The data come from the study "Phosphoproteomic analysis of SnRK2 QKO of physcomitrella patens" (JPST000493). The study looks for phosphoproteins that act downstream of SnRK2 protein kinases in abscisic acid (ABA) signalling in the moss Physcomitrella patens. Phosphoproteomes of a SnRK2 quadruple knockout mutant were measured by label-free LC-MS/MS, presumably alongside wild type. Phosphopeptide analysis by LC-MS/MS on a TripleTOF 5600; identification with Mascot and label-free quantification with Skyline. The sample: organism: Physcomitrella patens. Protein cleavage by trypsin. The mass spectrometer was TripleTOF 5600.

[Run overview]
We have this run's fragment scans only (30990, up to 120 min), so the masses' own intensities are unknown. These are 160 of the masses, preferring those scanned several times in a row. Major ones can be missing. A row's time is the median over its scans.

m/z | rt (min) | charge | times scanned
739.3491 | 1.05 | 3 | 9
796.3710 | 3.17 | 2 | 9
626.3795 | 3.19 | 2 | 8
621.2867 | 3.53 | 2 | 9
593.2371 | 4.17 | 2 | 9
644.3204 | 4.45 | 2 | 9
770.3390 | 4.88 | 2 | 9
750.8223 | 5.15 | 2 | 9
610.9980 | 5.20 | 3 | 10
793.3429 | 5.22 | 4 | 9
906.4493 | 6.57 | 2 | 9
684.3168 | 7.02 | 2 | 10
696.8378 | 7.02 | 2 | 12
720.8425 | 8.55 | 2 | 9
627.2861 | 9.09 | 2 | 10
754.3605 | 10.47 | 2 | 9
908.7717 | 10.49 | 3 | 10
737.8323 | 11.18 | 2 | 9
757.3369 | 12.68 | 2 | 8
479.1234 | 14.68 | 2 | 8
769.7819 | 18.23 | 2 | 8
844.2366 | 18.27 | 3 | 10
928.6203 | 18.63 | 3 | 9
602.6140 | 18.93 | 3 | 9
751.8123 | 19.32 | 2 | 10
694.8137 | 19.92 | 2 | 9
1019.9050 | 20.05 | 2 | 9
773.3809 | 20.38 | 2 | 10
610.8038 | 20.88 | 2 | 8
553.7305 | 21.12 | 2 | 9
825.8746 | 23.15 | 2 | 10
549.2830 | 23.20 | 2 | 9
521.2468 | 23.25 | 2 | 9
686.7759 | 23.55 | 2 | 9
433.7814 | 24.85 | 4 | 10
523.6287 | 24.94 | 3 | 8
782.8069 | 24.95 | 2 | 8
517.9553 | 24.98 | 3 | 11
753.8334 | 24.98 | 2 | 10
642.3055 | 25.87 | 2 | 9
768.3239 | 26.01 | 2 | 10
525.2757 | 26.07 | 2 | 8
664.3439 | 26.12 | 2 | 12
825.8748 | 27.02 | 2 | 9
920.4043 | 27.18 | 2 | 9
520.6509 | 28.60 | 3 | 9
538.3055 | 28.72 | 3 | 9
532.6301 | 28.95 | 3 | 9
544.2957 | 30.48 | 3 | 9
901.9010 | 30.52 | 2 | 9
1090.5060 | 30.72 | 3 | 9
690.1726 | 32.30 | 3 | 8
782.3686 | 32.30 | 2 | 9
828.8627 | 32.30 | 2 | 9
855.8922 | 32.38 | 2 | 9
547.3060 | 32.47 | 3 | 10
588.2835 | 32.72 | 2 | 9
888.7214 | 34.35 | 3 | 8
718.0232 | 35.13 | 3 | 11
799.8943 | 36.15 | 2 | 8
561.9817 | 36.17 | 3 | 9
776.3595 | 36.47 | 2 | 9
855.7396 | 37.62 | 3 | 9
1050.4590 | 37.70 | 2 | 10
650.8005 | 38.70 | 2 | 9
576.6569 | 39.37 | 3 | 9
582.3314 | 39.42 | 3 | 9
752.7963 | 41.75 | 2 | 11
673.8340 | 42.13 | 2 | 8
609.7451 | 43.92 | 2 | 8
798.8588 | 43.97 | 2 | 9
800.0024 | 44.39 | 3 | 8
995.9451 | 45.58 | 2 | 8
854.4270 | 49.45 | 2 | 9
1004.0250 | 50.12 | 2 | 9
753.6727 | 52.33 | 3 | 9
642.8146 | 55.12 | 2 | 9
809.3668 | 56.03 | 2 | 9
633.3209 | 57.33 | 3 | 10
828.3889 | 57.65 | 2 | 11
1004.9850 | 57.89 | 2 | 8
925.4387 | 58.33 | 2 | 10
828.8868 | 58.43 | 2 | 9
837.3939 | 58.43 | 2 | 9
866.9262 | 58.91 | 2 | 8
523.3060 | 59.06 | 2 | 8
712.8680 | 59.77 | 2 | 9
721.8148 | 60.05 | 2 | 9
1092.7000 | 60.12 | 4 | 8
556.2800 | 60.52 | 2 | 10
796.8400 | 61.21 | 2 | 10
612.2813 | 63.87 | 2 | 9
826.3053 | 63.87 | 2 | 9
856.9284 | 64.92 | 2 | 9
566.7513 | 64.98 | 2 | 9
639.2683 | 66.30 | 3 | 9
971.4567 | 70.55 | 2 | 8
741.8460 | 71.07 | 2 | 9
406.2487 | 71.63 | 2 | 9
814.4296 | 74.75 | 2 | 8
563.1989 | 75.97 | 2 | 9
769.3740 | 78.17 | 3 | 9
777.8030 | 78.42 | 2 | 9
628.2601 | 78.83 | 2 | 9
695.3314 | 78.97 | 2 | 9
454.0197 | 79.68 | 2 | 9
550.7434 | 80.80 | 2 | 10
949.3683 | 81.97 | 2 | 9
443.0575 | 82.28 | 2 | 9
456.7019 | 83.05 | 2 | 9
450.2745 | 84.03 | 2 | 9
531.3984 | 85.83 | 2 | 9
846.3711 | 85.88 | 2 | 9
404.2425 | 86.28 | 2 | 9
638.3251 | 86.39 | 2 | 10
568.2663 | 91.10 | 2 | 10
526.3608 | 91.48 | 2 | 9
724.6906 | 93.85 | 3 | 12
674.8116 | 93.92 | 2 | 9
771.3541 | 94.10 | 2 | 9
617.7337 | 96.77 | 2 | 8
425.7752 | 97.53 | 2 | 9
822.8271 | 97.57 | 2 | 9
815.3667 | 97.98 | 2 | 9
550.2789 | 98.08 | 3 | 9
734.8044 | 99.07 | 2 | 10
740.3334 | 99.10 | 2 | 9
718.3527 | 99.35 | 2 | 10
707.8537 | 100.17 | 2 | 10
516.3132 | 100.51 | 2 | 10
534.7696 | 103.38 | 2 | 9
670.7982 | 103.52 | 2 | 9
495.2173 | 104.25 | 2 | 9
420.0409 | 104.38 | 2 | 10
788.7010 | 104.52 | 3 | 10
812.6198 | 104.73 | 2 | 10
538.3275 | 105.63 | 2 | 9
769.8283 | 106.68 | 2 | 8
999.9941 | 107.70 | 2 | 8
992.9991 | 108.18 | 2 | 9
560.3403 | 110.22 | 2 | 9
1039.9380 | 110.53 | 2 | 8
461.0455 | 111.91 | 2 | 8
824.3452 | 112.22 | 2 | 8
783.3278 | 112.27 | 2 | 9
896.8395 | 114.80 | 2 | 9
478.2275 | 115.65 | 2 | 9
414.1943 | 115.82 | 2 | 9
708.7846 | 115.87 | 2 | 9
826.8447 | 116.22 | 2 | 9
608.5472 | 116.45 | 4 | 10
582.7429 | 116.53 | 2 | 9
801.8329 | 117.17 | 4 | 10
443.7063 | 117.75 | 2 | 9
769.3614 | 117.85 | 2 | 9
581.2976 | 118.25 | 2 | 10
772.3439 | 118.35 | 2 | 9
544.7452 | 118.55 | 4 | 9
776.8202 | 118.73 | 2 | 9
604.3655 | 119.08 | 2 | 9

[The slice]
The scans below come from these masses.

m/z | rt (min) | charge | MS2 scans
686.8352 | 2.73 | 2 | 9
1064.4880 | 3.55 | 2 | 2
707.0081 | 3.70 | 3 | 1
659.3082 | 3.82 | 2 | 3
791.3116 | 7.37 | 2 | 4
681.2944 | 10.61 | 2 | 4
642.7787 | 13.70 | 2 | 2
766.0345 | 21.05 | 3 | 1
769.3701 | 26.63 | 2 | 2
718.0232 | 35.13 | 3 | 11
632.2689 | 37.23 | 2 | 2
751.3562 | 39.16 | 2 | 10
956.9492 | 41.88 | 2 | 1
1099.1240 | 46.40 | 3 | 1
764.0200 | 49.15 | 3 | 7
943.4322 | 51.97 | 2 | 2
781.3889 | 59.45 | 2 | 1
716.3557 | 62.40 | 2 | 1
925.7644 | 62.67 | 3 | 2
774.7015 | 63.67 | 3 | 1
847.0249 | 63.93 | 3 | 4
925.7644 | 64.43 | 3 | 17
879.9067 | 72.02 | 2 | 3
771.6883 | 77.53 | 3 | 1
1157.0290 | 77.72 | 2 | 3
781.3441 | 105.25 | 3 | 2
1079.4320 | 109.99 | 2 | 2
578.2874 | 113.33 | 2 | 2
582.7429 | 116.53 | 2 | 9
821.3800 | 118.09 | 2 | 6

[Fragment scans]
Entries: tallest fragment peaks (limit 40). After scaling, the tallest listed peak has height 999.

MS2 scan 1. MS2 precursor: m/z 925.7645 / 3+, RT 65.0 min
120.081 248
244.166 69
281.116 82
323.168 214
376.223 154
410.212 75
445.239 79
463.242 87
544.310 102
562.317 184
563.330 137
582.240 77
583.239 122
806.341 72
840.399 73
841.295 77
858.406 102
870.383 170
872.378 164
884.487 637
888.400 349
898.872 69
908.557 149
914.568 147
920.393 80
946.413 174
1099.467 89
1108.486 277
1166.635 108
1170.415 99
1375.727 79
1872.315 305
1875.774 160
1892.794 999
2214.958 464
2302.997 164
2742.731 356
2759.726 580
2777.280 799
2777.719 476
Best match: VLYVSPPQPPSPITESNEEEGNS(+79.97)PK (prob. 50%); or VLYVSPPQPPSPITES(+79.97)NEEEGNSPK (prob. 10%); or anything else (prob. 40%)
Localization is not certain.
Marked peaks, assuming the first: 884.487 is b8, 562.317 is b5, 946.413 is y17^2+, 376.223 is b3, 544.310 is b5-18, 1170.415 is y10, 244.166 is y2

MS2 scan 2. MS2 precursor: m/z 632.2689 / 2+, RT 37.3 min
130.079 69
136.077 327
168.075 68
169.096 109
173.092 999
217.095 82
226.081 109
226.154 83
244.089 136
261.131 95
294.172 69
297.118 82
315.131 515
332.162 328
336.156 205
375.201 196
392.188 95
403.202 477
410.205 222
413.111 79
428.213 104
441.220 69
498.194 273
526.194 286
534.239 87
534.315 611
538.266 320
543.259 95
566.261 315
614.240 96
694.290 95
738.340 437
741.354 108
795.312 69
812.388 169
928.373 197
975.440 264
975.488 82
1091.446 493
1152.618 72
Best match: SSS(+79.97)AIPAYAYPG (prob. 60%); or S(+79.97)SSAIPAYAYPG (prob. 25%); or SS(+79.97)SAIPAYAYPG (prob. 15%)
Localization is not certain.
Marked peaks, assuming the first: 173.092 is y2, 315.131 is b4-98, 1091.446 is b10, 403.202 is int. PAYA, 738.340 is y7, 332.162 is int. PAY, 136.077 is Imm-Y, 566.261 is int. PAYAY, 526.194 is b5, 498.194 is a5, 336.156 is y3, 928.373 is b9, 244.089 is b3-98, 169.096 is int. PA, 428.213 is b5-98, 694.290 is b7, 413.111 is b4

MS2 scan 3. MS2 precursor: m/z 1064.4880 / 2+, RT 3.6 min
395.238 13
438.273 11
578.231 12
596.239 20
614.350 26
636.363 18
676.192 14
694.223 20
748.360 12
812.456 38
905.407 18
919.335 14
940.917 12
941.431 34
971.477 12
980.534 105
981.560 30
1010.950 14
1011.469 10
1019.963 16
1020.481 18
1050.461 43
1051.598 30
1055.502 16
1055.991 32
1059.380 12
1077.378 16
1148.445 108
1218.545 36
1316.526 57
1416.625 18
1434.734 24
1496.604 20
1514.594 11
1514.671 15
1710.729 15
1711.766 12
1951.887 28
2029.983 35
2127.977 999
Best match: NSSHST(+79.97)PQSAAPAPTPVVAASA (prob. 30%); or NSS(+79.97)HSTPQSAAPAPTPVVAASA (prob. 25%); or NS(+79.97)SHSTPQSAAPAPTPVVAASA (prob. 25%); or NSSHS(+79.97)TPQSAAPAPTPVVAASA (prob. 15%)
Localization is not certain.
Marked peaks, assuming the first: 2127.977 is precursor, 1148.445 is b11, 980.534 is y11, 1316.526 is b13, 1050.461 is b11-98, 812.456 is y9, 1218.545 is b13-98, 1055.991 is precursor-17^2+, 1051.598 is y12, 1951.887 is b20, 614.350 is y7, 1434.734 is y16, 1496.604 is b15-18, 694.223 is b6, 596.239 is b6-98, 905.407 is b18^2+, 1416.625 is b15-98, 1019.963 is b21^2+, 1055.502 is precursor-18^2+, 1710.729 is b17, 919.335 is b8, 1010.950 is b21-18^2+, 940.917 is b19^2+, 1059.380 is b10-18, 438.273 is int. PVVAA, 1011.469 is b21-17^2+

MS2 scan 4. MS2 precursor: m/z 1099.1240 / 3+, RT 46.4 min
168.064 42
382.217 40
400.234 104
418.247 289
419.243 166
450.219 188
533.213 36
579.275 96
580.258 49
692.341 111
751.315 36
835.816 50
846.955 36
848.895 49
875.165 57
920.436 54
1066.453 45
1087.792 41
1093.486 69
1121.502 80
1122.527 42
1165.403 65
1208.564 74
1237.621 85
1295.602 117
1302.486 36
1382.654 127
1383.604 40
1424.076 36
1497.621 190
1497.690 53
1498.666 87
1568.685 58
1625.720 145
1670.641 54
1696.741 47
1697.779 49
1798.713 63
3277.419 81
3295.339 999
Best match: S(+79.97)M(+15.99)QSTKYDGAFDTAAGADSSSSNDILESTDK (prob. 45%); or SM(+15.99)QS(+79.97)TKYDGAFDTAAGADSSSSNDILESTDK (prob. 30%); or SM(+15.99)QST(+79.97)KYDGAFDTAAGADSSSSNDILESTDK (prob. 5%); or SM(+15.99)QSTKY(+79.97)DGAFDTAAGADSSSSNDILESTDK (prob. 5%)
Localization is not certain.
Marked peaks, assuming the first: 3295.339 is precursor, 450.219 is y4, 1625.720 is y16, 1382.654 is y13, 1295.602 is y12, 692.341 is y6, 1121.502 is y23-17^2+, 1208.564 is y11, 1165.403 is b10, 1798.713 is b17, 1568.685 is y15, 1670.641 is b15, 835.816 is b15^2+, 848.895 is y17^2+, 1696.741 is y17, 1066.453 is precursor-98^3+, 1383.604 is y27^2+, 751.315 is b14-98^2+, 533.213 is b5-98, 1302.486 is b25^2+

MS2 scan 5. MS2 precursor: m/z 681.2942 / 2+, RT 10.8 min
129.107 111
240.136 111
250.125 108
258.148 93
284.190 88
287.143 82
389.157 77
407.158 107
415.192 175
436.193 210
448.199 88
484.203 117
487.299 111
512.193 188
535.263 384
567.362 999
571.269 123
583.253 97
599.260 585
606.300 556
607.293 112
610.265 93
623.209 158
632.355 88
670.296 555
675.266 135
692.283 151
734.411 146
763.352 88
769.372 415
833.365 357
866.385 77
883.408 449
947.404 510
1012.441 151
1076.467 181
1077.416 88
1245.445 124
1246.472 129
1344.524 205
Best match: N(+0.98)GLENYAYNM(+15.99)R (prob. 98%)
Marked peaks: 599.260 is y4, 606.300 is y5-64, 670.296 is y5, 947.404 is y7, 883.408 is y7-64, 535.263 is y4-64, 833.365 is y6, 436.193 is y3, 512.193 is b5-17, 1076.467 is y8, 1012.441 is y8-64, 692.283 is b6, 675.266 is b6-17, 407.158 is int. ENY, 258.148 is a3

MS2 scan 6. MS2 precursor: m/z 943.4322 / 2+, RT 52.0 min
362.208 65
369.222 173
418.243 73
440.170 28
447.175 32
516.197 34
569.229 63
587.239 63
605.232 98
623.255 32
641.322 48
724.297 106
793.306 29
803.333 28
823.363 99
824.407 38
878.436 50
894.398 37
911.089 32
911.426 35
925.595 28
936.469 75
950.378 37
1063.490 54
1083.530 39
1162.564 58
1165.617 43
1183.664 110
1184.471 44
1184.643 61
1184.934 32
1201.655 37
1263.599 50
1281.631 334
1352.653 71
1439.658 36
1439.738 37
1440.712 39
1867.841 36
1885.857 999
Best match: STEESAPTFLVTSS(+79.97)PPR (prob. 85%); or STEESAPTFLVTS(+79.97)SPPR (prob. 10%)
Localization is not certain.
Marked peaks, assuming the first: 1885.857 is precursor, 1281.631 is y11, 369.222 is y3, 1183.664 is y11-98, 724.297 is y6, 823.363 is y7, 605.232 is b6, 936.469 is y8, 1352.653 is y12, 362.208 is int. TFL, 587.239 is b6-18, 1162.564 is b11, 1063.490 is b10, 1263.599 is b12, 641.322 is y11^2+, 1083.530 is y9, 516.197 is b5-18, 447.175 is b4, 623.255 is y5, 803.333 is b8

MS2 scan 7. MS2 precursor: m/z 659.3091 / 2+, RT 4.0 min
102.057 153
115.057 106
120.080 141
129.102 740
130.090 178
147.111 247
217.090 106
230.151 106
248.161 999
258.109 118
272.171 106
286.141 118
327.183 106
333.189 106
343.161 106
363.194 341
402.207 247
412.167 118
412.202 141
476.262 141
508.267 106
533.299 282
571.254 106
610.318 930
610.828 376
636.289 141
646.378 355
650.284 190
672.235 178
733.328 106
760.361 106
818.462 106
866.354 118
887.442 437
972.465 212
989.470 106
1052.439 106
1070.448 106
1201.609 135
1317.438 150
Best match: GFKS(+79.97)GDLGIDTK (prob. 99%)
Marked peaks: 248.161 is y2, 610.318 is precursor-98^2+, 129.102 is y1-18, 887.442 is y9-98, 646.378 is y6, 363.194 is y3, 533.299 is y5, 147.111 is y1, 402.207 is b4-98, 972.465 is b10-98, 672.235 is b6, 120.080 is Imm-F, 476.262 is y4, 1070.448 is b10, 230.151 is y2-18, 333.189 is b3, 343.161 is int. GDLG, 508.267 is y10-98^2+, 1052.439 is b10-18

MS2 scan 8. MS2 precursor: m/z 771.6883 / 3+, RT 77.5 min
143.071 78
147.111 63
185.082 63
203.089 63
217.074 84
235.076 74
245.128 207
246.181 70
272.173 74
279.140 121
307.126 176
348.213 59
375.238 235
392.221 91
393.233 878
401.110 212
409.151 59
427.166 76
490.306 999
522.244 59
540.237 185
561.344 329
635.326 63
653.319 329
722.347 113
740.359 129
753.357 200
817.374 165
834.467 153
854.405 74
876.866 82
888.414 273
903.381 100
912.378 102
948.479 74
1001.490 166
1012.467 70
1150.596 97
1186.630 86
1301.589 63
Best match: HSDSIISNASC(+47.98)TTNC(+57.02)LAPFVK (prob. 90%)
Marked peaks: 490.306 is y4, 561.344 is y5, 653.319 is b6, 375.238 is y3-18, 245.128 is int. PF, 540.237 is b5, 834.467 is y7, 740.359 is b7, 722.347 is b7-18, 912.378 is b17^2+, 903.381 is b17-18^2+, 1150.596 is y10, 876.866 is b16^2+, 854.405 is b8, 948.479 is y8, 246.181 is y2, 1012.467 is b10, 1301.589 is y11, 147.111 is y1, 635.326 is b6-18, 409.151 is b4-18

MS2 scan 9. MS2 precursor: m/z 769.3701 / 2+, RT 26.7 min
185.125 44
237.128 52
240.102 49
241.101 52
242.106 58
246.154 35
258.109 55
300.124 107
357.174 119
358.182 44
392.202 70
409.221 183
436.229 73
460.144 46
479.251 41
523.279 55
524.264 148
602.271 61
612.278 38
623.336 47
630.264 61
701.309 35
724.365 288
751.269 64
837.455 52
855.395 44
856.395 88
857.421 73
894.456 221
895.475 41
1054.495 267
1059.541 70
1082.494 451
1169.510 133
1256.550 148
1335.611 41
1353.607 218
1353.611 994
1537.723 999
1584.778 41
Best match: ALPSDC(+57.02)GITVDYAR (prob. 99%)
Marked peaks: 1537.723 is precursor, 1353.611 is y12, 724.365 is y6, 1054.495 is y9, 894.456 is y8, 409.221 is y3, 1256.550 is y11, 1169.510 is y10, 837.455 is y7, 460.144 is int. PSDC(+57.02), 185.125 is b2, 1335.611 is y12-18, 246.154 is y2

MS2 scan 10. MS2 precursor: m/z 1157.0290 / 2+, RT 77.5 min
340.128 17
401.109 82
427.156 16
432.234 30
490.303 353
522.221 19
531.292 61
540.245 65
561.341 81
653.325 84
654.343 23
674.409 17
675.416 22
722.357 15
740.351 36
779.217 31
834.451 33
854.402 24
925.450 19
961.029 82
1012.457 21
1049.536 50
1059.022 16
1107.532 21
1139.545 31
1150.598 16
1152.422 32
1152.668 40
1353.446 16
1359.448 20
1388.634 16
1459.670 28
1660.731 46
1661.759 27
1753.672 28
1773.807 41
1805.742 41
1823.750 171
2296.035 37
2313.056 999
The same neutral mass as scan 8, in a different charge state and at about the same time. The peaks in common include that scan's b6, b7, b8, b10, y4, y5, y7 and y10.
Best match: HSDSIISNASC(+47.98)TTNC(+57.02)LAPFVK (prob. 90%)
Marked peaks: 2313.056 is precursor, 490.303 is y4, 1823.750 is b17, 653.325 is b6, 561.341 is y5, 540.245 is b5, 1049.536 is y9, 1660.731 is y15, 1773.807 is y16, 1805.742 is b17-18, 740.351 is b7, 834.451 is y7, 1459.670 is y13, 854.402 is b8, 1012.457 is b10, 925.450 is b9, 522.221 is b5-18, 340.128 is b3, 1388.634 is y12, 427.156 is b4, 1150.598 is y10, 722.357 is b7-18

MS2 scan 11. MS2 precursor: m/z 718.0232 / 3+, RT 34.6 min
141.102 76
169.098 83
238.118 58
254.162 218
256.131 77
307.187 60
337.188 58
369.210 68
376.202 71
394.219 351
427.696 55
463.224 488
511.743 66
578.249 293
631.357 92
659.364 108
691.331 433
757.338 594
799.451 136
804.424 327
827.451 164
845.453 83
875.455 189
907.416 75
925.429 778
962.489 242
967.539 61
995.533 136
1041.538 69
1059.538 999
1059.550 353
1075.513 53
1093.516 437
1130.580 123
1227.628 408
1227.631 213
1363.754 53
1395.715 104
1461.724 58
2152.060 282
Best match: RPAS(+79.97)PPAPAPAPSALLDSSNR (prob. 99%)
Marked peaks: 1059.538 is y10, 925.429 is b9, 757.338 is b7, 463.224 is y4, 1093.516 is b11, 691.331 is y6, 394.219 is b4-98, 804.424 is y7, 578.249 is y5, 2152.060 is precursor, 962.489 is y9, 254.162 is b2, 1227.631 is y12, 875.455 is y8, 827.451 is b9-98, 995.533 is b11-98, 1130.580 is y11, 659.364 is b7-98, 1395.715 is y14, 169.098 is int. PA, 256.131 is int. APS, 141.102 is int. PA-28, 907.416 is b9-18, 1041.538 is y10-18, 369.210 is int. PSAL, 511.743 is b10^2+, 307.187 is b3-18, 337.188 is int. PAPA, 1461.724 is b15, 238.118 is int. APS-18, 427.696 is b8^2+, 1363.754 is b15-98, 1075.513 is b11-18

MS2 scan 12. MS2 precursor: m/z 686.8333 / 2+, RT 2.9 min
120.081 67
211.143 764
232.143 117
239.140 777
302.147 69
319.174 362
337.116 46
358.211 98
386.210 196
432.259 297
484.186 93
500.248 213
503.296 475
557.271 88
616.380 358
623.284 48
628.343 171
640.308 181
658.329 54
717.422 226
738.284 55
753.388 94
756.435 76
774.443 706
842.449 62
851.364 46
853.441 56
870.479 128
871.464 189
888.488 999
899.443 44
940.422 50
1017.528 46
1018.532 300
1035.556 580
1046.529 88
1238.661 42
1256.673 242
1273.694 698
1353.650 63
Best match: TNLFS(+79.97)VQAISGR (prob. 20%); or DIFS(+79.97)NVALSLGR as its M+1 isotope (prob. 15%); or anything else (prob. 65%)
The evidence is split between these peptides.
Marked peaks, assuming the first: 503.296 is y5, 319.174 is y3, 432.259 is y4, 232.143 is y2, 302.147 is y3-17, 120.081 is Imm-F

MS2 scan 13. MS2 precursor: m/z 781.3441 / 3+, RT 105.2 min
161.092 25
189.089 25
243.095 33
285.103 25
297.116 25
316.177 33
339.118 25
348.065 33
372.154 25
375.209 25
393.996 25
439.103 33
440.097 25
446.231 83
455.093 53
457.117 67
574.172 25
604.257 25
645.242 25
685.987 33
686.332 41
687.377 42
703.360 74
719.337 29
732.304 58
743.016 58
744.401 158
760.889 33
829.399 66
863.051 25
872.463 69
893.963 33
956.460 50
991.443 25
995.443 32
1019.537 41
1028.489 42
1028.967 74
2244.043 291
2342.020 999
Best match: TSGSGS(+79.97)QHDRETFQGQIAAER (prob. 90%); or TSGS(+79.97)GSQHDRETFQGQIAAER (prob. 5%)
Localization is not certain.
Marked peaks, assuming the first: 2342.020 is precursor, 744.401 is y7, 446.231 is y4, 703.360 is y12^2+, 872.463 is y8, 829.399 is y14^2+, 956.460 is y17-98^2+, 1028.489 is y19-98^2+, 687.377 is y6, 1019.537 is y9, 760.889 is y13^2+, 995.443 is b10-98, 161.092 is a2, 189.089 is b2, 372.154 is b5-18

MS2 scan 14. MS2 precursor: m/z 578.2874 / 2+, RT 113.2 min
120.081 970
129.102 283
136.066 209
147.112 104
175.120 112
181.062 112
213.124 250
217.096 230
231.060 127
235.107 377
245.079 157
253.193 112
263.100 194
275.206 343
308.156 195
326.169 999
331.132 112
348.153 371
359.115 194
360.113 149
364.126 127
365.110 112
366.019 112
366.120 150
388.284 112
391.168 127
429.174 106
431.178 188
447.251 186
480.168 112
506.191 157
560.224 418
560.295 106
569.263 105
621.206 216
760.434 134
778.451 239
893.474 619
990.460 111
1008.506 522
Best match: FDDENFIKK (prob. 99%)
Marked peaks: 120.081 is Imm-F, 893.474 is y7, 1008.506 is y8, 235.107 is a2, 275.206 is y2, 129.102 is y1-18, 778.451 is y6, 621.206 is b5, 263.100 is b2, 360.113 is b3-18, 760.434 is y6-18, 231.060 is int. DD, 388.284 is y3, 147.112 is y1

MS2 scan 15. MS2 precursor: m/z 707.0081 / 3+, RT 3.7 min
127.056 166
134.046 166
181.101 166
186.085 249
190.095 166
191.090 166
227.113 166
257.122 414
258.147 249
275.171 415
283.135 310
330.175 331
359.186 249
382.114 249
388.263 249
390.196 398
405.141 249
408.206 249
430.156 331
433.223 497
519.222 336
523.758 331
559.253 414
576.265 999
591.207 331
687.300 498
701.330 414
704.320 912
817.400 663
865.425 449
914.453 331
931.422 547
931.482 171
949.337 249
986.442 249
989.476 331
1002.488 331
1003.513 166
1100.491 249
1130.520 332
Best match: AGISNM(+15.99)TGLQGAANIQGEDQK (prob. 90%)
Marked peaks: 576.265 is y5, 704.320 is y6, 817.400 is y7, 687.300 is y6-17, 275.171 is y2, 257.122 is int. QGA, 701.330 is precursor-17^3+, 390.196 is y3, 430.156 is int. QGED, 989.476 is b10, 1002.488 is y9, 258.147 is y2-17, 1100.491 is b12-17

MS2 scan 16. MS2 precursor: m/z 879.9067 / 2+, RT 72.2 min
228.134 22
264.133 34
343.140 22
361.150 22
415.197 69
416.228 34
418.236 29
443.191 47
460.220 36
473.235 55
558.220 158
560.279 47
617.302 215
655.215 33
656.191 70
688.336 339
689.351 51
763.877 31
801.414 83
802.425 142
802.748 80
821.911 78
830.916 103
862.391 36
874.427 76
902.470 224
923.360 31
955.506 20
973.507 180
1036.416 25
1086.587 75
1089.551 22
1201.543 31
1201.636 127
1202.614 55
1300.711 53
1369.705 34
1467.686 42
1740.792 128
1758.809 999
Best match: QYS(+79.97)VDLATIAGSGPSGR (prob. 99%)
Marked peaks: 1758.809 is precursor, 688.336 is y8, 902.470 is y10, 617.302 is y7, 973.507 is y11, 1201.636 is y13, 830.916 is precursor-98^2+, 801.414 is y9, 1086.587 is y12, 656.191 is b5-17, 1300.711 is y14, 560.279 is y6, 1467.686 is y15, 460.220 is b4-98, 416.228 is y4, 264.133 is a2, 1369.705 is y15-98, 655.215 is b5-18, 361.150 is b3-98, 955.506 is y11-18

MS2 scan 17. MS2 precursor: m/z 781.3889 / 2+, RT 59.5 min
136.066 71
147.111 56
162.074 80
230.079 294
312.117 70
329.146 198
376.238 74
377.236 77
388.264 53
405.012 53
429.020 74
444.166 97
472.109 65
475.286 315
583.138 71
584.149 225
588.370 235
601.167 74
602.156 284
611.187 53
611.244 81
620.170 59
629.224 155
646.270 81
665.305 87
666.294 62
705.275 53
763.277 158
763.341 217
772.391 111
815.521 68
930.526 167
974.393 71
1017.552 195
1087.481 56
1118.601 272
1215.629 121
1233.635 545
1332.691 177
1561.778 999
Best match: NDVDTSDNILSQLK (prob. 99%)
Marked peaks: 1233.635 is y11, 475.286 is y4, 230.079 is b2, 1118.601 is y10, 588.370 is y5, 329.146 is b3, 1017.552 is y9, 1332.691 is y12, 930.526 is y8, 1215.629 is y11-18, 772.391 is precursor-18^2+, 444.166 is b4, 974.393 is b9, 312.117 is b3-17, 1087.481 is b10, 147.111 is y1

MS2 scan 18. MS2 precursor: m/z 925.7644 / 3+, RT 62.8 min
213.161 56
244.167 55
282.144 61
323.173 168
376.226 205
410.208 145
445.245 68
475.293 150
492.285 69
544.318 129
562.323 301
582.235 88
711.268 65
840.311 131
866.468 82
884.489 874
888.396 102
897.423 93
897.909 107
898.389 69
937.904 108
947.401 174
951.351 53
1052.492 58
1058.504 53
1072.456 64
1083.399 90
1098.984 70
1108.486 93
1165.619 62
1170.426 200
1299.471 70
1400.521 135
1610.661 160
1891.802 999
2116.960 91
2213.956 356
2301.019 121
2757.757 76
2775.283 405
Best match: VLYVSPPQPPSPITESNEEEGNS(+79.97)PK (prob. 99%)
Marked peaks: 1891.802 is y17, 884.489 is b8, 2775.283 is precursor, 2213.956 is y20, 562.323 is b5, 376.226 is b3, 1170.426 is y10, 323.173 is int. PPQ, 1610.661 is y14, 475.293 is b4, 1400.521 is y12, 840.311 is y7, 544.318 is b5-18, 2301.019 is y21, 937.904 is y17-17^2+, 897.423 is y17-98^2+, 1083.399 is y9, 582.235 is y5, 866.468 is b8-18, 1098.984 is y20-17^2+, 1299.471 is y11, 492.285 is int. PPSPI, 711.268 is y6, 1072.456 is y10-98, 1165.619 is b11, 282.144 is int. SPP, 213.161 is b2, 244.167 is y2, 1058.504 is y20-98^2+, 951.351 is y8-18

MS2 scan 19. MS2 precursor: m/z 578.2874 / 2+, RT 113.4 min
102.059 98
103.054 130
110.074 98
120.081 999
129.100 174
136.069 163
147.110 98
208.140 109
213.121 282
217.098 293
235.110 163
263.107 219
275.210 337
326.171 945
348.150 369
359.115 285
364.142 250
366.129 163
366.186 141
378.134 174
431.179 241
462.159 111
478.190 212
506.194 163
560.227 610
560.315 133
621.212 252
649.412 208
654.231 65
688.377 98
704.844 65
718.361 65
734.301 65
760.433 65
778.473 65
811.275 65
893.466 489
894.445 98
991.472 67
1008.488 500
Same precursor as scan 14 and at about the same time. Shared peaks include scan 14's b2, b5, y2, y7 and y8.
Best match: FDDENFIKK (prob. 99%)
Marked peaks: 120.081 is Imm-F, 1008.488 is y8, 893.466 is y7, 275.210 is y2, 621.212 is b5, 263.107 is b2, 649.412 is y5, 378.134 is b3, 235.110 is a2, 506.194 is int. DENF, 991.472 is y8-17, 760.433 is y6-18

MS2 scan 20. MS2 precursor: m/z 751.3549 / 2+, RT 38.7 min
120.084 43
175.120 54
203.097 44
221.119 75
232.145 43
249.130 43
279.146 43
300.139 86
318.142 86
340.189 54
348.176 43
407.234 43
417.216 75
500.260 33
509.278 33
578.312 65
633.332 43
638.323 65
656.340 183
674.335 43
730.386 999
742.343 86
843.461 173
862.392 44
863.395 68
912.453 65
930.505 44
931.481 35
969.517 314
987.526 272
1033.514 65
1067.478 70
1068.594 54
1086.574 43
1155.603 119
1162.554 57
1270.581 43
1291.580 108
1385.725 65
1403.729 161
Best match: FTS(+79.97)VGSLPSGGLSGR (prob. 98%)
Marked peaks: 730.386 is y8, 969.517 is y11-18, 987.526 is y11, 843.461 is y9, 1155.603 is y13-98, 318.142 is b3-98, 742.343 is precursor-18^2+, 417.216 is b4-98, 578.312 is y13-98^2+, 175.120 is y1, 1068.594 is y12-18, 930.505 is y10, 633.332 is y7, 232.145 is y2, 1086.574 is y12, 1270.581 is b13

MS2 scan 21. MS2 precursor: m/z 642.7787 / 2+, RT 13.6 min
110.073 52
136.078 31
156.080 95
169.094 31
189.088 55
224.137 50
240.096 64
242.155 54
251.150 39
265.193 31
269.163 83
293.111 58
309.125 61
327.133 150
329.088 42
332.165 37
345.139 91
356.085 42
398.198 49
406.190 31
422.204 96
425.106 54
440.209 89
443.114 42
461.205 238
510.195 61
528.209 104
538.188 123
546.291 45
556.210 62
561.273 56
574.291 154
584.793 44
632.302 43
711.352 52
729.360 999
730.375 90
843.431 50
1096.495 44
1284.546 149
Best match: STS(+79.97)SIPAYELH (prob. 85%); or STSS(+79.97)IPAYELH (prob. 5%)
Localization is not certain.
Marked peaks, assuming the first: 729.360 is y6, 461.205 is int. PAYE, 574.291 is int. PAYEL, 538.188 is b5-18, 528.209 is a5, 345.139 is b4-98, 269.163 is y2, 556.210 is b5, 561.273 is y4, 189.088 is b2, 425.106 is b4-18, 711.352 is y6-18, 110.073 is Imm-H, 398.198 is y3, 632.302 is y5, 356.085 is b3, 443.114 is b4, 251.150 is y2-18, 136.078 is Imm-Y

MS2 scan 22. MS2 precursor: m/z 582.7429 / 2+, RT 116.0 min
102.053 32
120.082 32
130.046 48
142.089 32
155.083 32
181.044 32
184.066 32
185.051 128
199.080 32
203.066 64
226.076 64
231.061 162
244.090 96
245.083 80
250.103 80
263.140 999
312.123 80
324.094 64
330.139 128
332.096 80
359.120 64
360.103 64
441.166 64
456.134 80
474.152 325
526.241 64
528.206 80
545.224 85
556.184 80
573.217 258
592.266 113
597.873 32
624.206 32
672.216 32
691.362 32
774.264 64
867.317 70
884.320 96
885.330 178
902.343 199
Best match: DDENVNSQPF (prob. 98%)
Marked peaks: 263.140 is y2, 474.152 is b4, 573.217 is b5, 902.343 is b8, 885.330 is b8-17, 231.061 is b2, 330.139 is int. NSQ, 592.266 is y5, 545.224 is a5, 456.134 is b4-18, 556.184 is b5-17, 203.066 is a2, 359.120 is int. DEN, 360.103 is b3, 120.082 is Imm-F

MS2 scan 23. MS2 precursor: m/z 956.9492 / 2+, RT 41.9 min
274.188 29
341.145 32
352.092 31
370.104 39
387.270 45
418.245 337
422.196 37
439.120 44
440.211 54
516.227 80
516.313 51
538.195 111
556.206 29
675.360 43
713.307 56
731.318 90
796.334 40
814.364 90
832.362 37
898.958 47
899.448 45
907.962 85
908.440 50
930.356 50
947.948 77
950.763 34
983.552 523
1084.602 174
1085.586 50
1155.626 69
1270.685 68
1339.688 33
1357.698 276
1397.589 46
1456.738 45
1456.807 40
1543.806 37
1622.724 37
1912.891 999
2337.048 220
Best match: S(+79.97)TTSVSDATPEQIEIVR (prob. 70%); or ST(+79.97)TSVSDATPEQIEIVR (prob. 25%); or STT(+79.97)SVSDATPEQIEIVR (prob. 5%)
Localization is not certain.
Marked peaks, assuming the first: 1912.891 is precursor, 983.552 is y8, 1357.698 is y12, 1084.602 is y9, 538.195 is b5-18, 731.318 is b8-98, 907.962 is precursor-98^2+, 947.948 is precursor-18^2+, 1155.626 is y10, 1270.685 is y11, 516.313 is y4, 930.356 is b9, 1397.589 is b13, 1456.738 is y13, 387.270 is y3, 439.120 is b4-18, 370.104 is b3, 1543.806 is y14, 832.362 is b9-98, 1339.688 is y12-18, 352.092 is b3-18, 274.188 is y2, 556.206 is b5

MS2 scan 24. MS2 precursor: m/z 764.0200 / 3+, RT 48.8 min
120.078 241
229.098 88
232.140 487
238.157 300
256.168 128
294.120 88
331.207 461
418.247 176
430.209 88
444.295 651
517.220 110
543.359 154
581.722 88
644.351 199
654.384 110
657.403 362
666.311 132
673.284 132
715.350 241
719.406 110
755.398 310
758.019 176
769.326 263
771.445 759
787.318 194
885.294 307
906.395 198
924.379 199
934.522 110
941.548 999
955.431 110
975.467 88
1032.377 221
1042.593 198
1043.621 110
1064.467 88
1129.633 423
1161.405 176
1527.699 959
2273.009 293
Best match: RGESS(+79.97)SSGGFESTGLNNVIVGR (prob. 35%); or RGESSS(+79.97)SGGFESTGLNNVIVGR (prob. 30%); or RGESSSS(+79.97)GGFESTGLNNVIVGR (prob. 25%); or RGES(+79.97)SSSGGFESTGLNNVIVGR (prob. 5%)
Localization is not certain.
Marked peaks, assuming the first: 941.548 is y9, 771.445 is y7, 444.295 is y4, 232.140 is y2, 331.207 is y3, 1129.633 is y11, 657.403 is y6, 885.294 is b9, 120.078 is Imm-F, 1032.377 is b10, 1042.593 is y10, 787.318 is b9-98, 758.019 is precursor-18^3+, 1161.405 is b11, 543.359 is y5, 673.284 is b7-98, 430.209 is b4

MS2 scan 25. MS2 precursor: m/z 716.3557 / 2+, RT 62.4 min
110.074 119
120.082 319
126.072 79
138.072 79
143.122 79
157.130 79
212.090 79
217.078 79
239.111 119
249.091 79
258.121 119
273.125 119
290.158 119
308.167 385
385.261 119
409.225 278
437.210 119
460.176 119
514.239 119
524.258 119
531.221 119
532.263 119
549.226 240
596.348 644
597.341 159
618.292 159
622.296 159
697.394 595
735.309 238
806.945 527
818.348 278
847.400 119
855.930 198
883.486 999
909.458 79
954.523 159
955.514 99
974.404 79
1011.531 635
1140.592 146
Best match: SGFEGAWTPNPLR (prob. 99%)
Marked peaks: 883.486 is y7, 596.348 is y5, 1011.531 is y9, 697.394 is y6, 120.082 is Imm-F, 818.348 is b8-18, 549.226 is b6, 735.309 is b7, 954.523 is y8, 1140.592 is y10, 385.261 is y3, 460.176 is b5-18, 531.221 is b6-18

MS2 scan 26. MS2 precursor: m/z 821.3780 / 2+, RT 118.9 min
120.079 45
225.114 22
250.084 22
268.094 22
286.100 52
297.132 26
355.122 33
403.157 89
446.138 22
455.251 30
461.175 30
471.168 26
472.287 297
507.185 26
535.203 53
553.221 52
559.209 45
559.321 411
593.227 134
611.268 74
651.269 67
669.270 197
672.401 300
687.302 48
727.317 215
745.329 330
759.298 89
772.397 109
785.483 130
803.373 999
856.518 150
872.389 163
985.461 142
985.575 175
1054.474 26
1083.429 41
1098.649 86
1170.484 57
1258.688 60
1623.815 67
Best match: S(+79.97)SEC(+57.02)LEALLSPSIR (prob. 75%); or SS(+79.97)EC(+57.02)LEALLSPSIR (prob. 25%)
Localization is not certain.
Marked peaks, assuming the first: 559.321 is y5, 672.401 is y6, 472.287 is y4, 985.575 is y9, 872.389 is b8-98, 856.518 is y8, 985.461 is b9-98, 785.483 is y7, 772.397 is precursor-98^2+, 759.298 is b7-98, 1098.649 is y10, 1258.688 is y11, 1170.484 is b10, 286.100 is b3-98, 559.209 is b5-98, 1083.429 is b9, 446.138 is b4-98

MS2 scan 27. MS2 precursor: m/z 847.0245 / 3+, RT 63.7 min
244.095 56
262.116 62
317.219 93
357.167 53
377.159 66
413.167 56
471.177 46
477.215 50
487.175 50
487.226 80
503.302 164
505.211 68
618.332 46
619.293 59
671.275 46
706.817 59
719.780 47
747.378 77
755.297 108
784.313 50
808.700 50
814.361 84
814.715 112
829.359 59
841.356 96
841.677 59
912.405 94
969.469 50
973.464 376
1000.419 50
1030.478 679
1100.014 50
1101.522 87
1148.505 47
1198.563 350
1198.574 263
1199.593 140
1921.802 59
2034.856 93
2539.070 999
Best match: GADGGFIM(+15.99)SAS(+79.97)HNPAGPEEDWGIK (prob. 50%); or GADGGFIM(+15.99)S(+79.97)ASHNPAGPEEDWGIK (prob. 40%)
Localization is not certain.
Marked peaks, assuming the first: 2539.070 is precursor, 1030.478 is y9, 973.464 is y8, 1198.574 is y11, 503.302 is y4, 755.297 is b15^2+, 841.356 is precursor-17^3+, 912.405 is y17-98^2+, 2034.856 is y18, 317.219 is y3, 1101.522 is y10, 814.361 is precursor-98^3+, 487.226 is y8^2+, 747.378 is y6, 505.211 is b6, 1921.802 is y17, 244.095 is b3, 413.167 is int. GPEE, 1148.505 is y21^2+, 719.780 is b14^2+, 471.177 is int. PEED, 618.332 is y5

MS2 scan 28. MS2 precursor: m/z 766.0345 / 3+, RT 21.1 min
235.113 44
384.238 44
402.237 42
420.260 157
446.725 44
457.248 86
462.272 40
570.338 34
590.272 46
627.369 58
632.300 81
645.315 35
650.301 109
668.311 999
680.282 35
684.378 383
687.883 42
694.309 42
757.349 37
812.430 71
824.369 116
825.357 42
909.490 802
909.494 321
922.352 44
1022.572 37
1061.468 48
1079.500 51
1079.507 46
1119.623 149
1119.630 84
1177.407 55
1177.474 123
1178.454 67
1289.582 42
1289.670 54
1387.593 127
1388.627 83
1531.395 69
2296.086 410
Best match: FS(+79.97)PHTNSAPSAPLPQGGIGGPAR (prob. 55%); or FSPHTNS(+79.97)APSAPLPQGGIGGPAR (prob. 20%); or FSPHT(+79.97)NSAPSAPLPQGGIGGPAR (prob. 15%)
Localization is not certain.
Marked peaks, assuming the first: 909.490 is y10, 2296.086 is precursor, 684.378 is y8, 1387.593 is b13, 1177.474 is b11, 824.369 is b8-98, 457.248 is y5, 1119.630 is y12, 812.430 is y9, 627.369 is y7, 1079.500 is b11-98, 922.352 is b8, 694.309 is b13^2+, 687.883 is y15^2+, 1022.572 is y11, 645.315 is b13-98^2+, 570.338 is y6

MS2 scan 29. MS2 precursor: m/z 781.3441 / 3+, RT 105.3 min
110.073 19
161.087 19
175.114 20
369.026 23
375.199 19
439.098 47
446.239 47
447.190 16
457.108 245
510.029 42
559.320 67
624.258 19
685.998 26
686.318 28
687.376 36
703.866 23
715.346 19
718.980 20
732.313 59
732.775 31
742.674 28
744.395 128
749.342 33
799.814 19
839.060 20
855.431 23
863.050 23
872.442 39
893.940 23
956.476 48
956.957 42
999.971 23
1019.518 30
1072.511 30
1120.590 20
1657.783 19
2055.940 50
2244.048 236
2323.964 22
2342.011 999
Same precursor as scan 13 and at about the same time. A modification may sit on another residue here, which would move the fragments between the two sites. Recurring here: scan 13's y4, y6, y7 and y9.
Best match: TSGS(+79.97)GSQHDRETFQGQIAAER (prob. 55%); or TSGSGS(+79.97)QHDRETFQGQIAAER (prob. 35%)
Localization is not certain.
Marked peaks, assuming the first: 2342.011 is precursor, 744.395 is y7, 559.320 is y5, 2055.940 is y19-98, 446.239 is y4, 956.957 is y17-17^2+, 872.442 is y8, 687.376 is y6, 1019.518 is y9, 855.431 is y8-17, 999.971 is y18-98^2+, 1120.590 is y10, 110.073 is Imm-H, 375.199 is y3, 799.814 is b14^2+, 1657.783 is y14

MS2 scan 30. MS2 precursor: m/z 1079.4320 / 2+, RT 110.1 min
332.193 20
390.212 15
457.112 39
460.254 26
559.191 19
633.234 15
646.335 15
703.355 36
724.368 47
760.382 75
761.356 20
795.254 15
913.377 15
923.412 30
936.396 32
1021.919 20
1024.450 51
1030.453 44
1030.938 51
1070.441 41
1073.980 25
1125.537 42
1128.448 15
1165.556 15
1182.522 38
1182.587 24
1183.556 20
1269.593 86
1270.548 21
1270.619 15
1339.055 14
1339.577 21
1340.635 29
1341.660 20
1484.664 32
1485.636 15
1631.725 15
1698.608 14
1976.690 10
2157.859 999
Best match: TSS(+79.97)GNM(+15.99)GSASGTTYGGWQGQK (prob. 55%); or TS(+79.97)SGNM(+15.99)GSASGTTYGGWQGQK (prob. 25%); or T(+79.97)SSGNM(+15.99)GSASGTTYGGWQGQK (prob. 15%)
Localization is not certain.
Marked peaks, assuming the first: 2157.859 is precursor, 1269.593 is y12, 760.382 is y7, 1030.453 is precursor-98^2+, 1125.537 is y10, 1070.441 is precursor-18^2+, 703.355 is y6, 936.396 is y19-98^2+, 1484.664 is y15, 1340.635 is y13, 460.254 is y4, 332.193 is y3, 633.234 is b7-98, 646.335 is y5, 1631.725 is y16, 1698.608 is b17

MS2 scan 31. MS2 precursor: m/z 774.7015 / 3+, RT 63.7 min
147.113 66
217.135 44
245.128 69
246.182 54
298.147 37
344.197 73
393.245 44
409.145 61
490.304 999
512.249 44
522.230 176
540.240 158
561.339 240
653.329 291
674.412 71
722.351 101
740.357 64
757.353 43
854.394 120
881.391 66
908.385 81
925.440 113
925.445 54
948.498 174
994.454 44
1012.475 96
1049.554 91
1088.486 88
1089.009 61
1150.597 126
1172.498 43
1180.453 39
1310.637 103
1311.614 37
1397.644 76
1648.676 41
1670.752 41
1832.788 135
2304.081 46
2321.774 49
Against scan 10, the neutral mass is about 9.04 Da heavier. Shared peaks include that scan's b7, b8, b9, b10, y4, y5, y9 and y10. Shifted by that mass: scan 10's b17 to 1832.788, y12 to 1397.644.
Best match: HSDSIISNASC(+57.02)TTNC(+57.02)LAPFVK (prob. 99%)
Marked peaks: 490.304 is y4, 653.329 is b6, 561.339 is y5, 522.230 is b5-18, 948.498 is y8, 540.240 is b5, 1832.788 is b17, 1150.597 is y10, 854.394 is b8, 925.440 is b9, 1310.637 is y11, 722.351 is b7-18, 1012.475 is b10, 1049.554 is y9, 1088.486 is b20^2+, 908.385 is b17-17^2+, 1397.644 is y12, 344.197 is int. PFV, 674.412 is y6, 245.128 is int. PF, 881.391 is b16^2+, 147.113 is y1, 740.357 is b7, 409.145 is b4-18, 246.182 is y2, 512.249 is a5, 217.135 is int. PF-28, 994.454 is b10-18, 393.245 is y3, 1172.498 is b11, 1648.676 is b15

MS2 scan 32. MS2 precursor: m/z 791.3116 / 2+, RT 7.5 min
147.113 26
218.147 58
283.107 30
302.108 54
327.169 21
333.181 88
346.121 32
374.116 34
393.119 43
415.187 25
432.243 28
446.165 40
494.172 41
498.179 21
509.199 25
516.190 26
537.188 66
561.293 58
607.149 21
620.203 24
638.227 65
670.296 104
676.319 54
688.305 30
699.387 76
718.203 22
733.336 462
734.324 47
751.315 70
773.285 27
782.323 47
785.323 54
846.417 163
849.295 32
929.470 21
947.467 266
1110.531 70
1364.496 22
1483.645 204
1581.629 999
Best match: SGS(+79.97)C(+57.02)YTLGDEVDAK (prob. 95%); or S(+79.97)GSC(+57.02)YTLGDEVDAK (prob. 5%)
Localization is not certain.
Marked peaks, assuming the first: 733.336 is y7, 947.467 is y9, 846.417 is y8, 670.296 is y12-98^2+, 333.181 is y3, 751.315 is b7-98, 1110.531 is y10, 638.227 is b6-98, 561.293 is y5, 218.147 is y2, 676.319 is y6, 374.116 is b4-98, 849.295 is b7, 432.243 is y4, 147.113 is y1, 718.203 is b6-18, 1364.496 is b12, 929.470 is y9-18

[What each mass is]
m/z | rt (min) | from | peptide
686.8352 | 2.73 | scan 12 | TNLFS(+79.97)VQAISGR (only a guess)
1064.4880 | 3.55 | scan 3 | NSSHST(+79.97)PQSAAPAPTPVVAASA (site uncertain)
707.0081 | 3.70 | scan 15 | AGISNM(+15.99)TGLQGAANIQGEDQK
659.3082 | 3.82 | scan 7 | GFKS(+79.97)GDLGIDTK
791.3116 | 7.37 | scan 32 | SGS(+79.97)C(+57.02)YTLGDEVDAK (site uncertain)
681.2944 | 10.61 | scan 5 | N(+0.98)GLENYAYNM(+15.99)R
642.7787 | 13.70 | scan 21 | STS(+79.97)SIPAYELH (site uncertain)
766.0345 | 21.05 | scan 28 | FS(+79.97)PHTNSAPSAPLPQGGIGGPAR (site uncertain)
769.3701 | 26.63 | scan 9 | ALPSDC(+57.02)GITVDYAR
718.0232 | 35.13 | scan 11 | RPAS(+79.97)PPAPAPAPSALLDSSNR
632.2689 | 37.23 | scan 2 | SSS(+79.97)AIPAYAYPG (site uncertain)
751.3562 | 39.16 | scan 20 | FTS(+79.97)VGSLPSGGLSGR
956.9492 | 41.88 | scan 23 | S(+79.97)TTSVSDATPEQIEIVR (site uncertain)
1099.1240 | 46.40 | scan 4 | S(+79.97)M(+15.99)QSTKYDGAFDTAAGADSSSSNDILESTDK (site uncertain)
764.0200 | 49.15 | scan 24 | RGESS(+79.97)SSGGFESTGLNNVIVGR (site uncertain)
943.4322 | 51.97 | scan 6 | STEESAPTFLVTSS(+79.97)PPR (site uncertain)
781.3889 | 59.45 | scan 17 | NDVDTSDNILSQLK
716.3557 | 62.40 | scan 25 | SGFEGAWTPNPLR
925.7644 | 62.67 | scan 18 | VLYVSPPQPPSPITESNEEEGNS(+79.97)PK
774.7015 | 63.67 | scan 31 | HSDSIISNASC(+57.02)TTNC(+57.02)LAPFVK
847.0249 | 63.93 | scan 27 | GADGGFIM(+15.99)SAS(+79.97)HNPAGPEEDWGIK (site uncertain)
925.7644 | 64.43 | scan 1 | VLYVSPPQPPSPITESNEEEGNS(+79.97)PK (only a guess)
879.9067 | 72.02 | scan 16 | QYS(+79.97)VDLATIAGSGPSGR
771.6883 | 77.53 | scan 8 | HSDSIISNASC(+47.98)TTNC(+57.02)LAPFVK
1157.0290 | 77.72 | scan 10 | HSDSIISNASC(+47.98)TTNC(+57.02)LAPFVK
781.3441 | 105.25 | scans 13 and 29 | TSGSGS(+79.97)QHDRETFQGQIAAER (site uncertain)
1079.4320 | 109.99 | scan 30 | TSS(+79.97)GNM(+15.99)GSASGTTYGGWQGQK (site uncertain)
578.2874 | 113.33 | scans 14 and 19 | FDDENFIKK
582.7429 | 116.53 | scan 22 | DDENVNSQPF
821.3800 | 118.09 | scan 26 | S(+79.97)SEC(+57.02)LEALLSPSIR (site uncertain)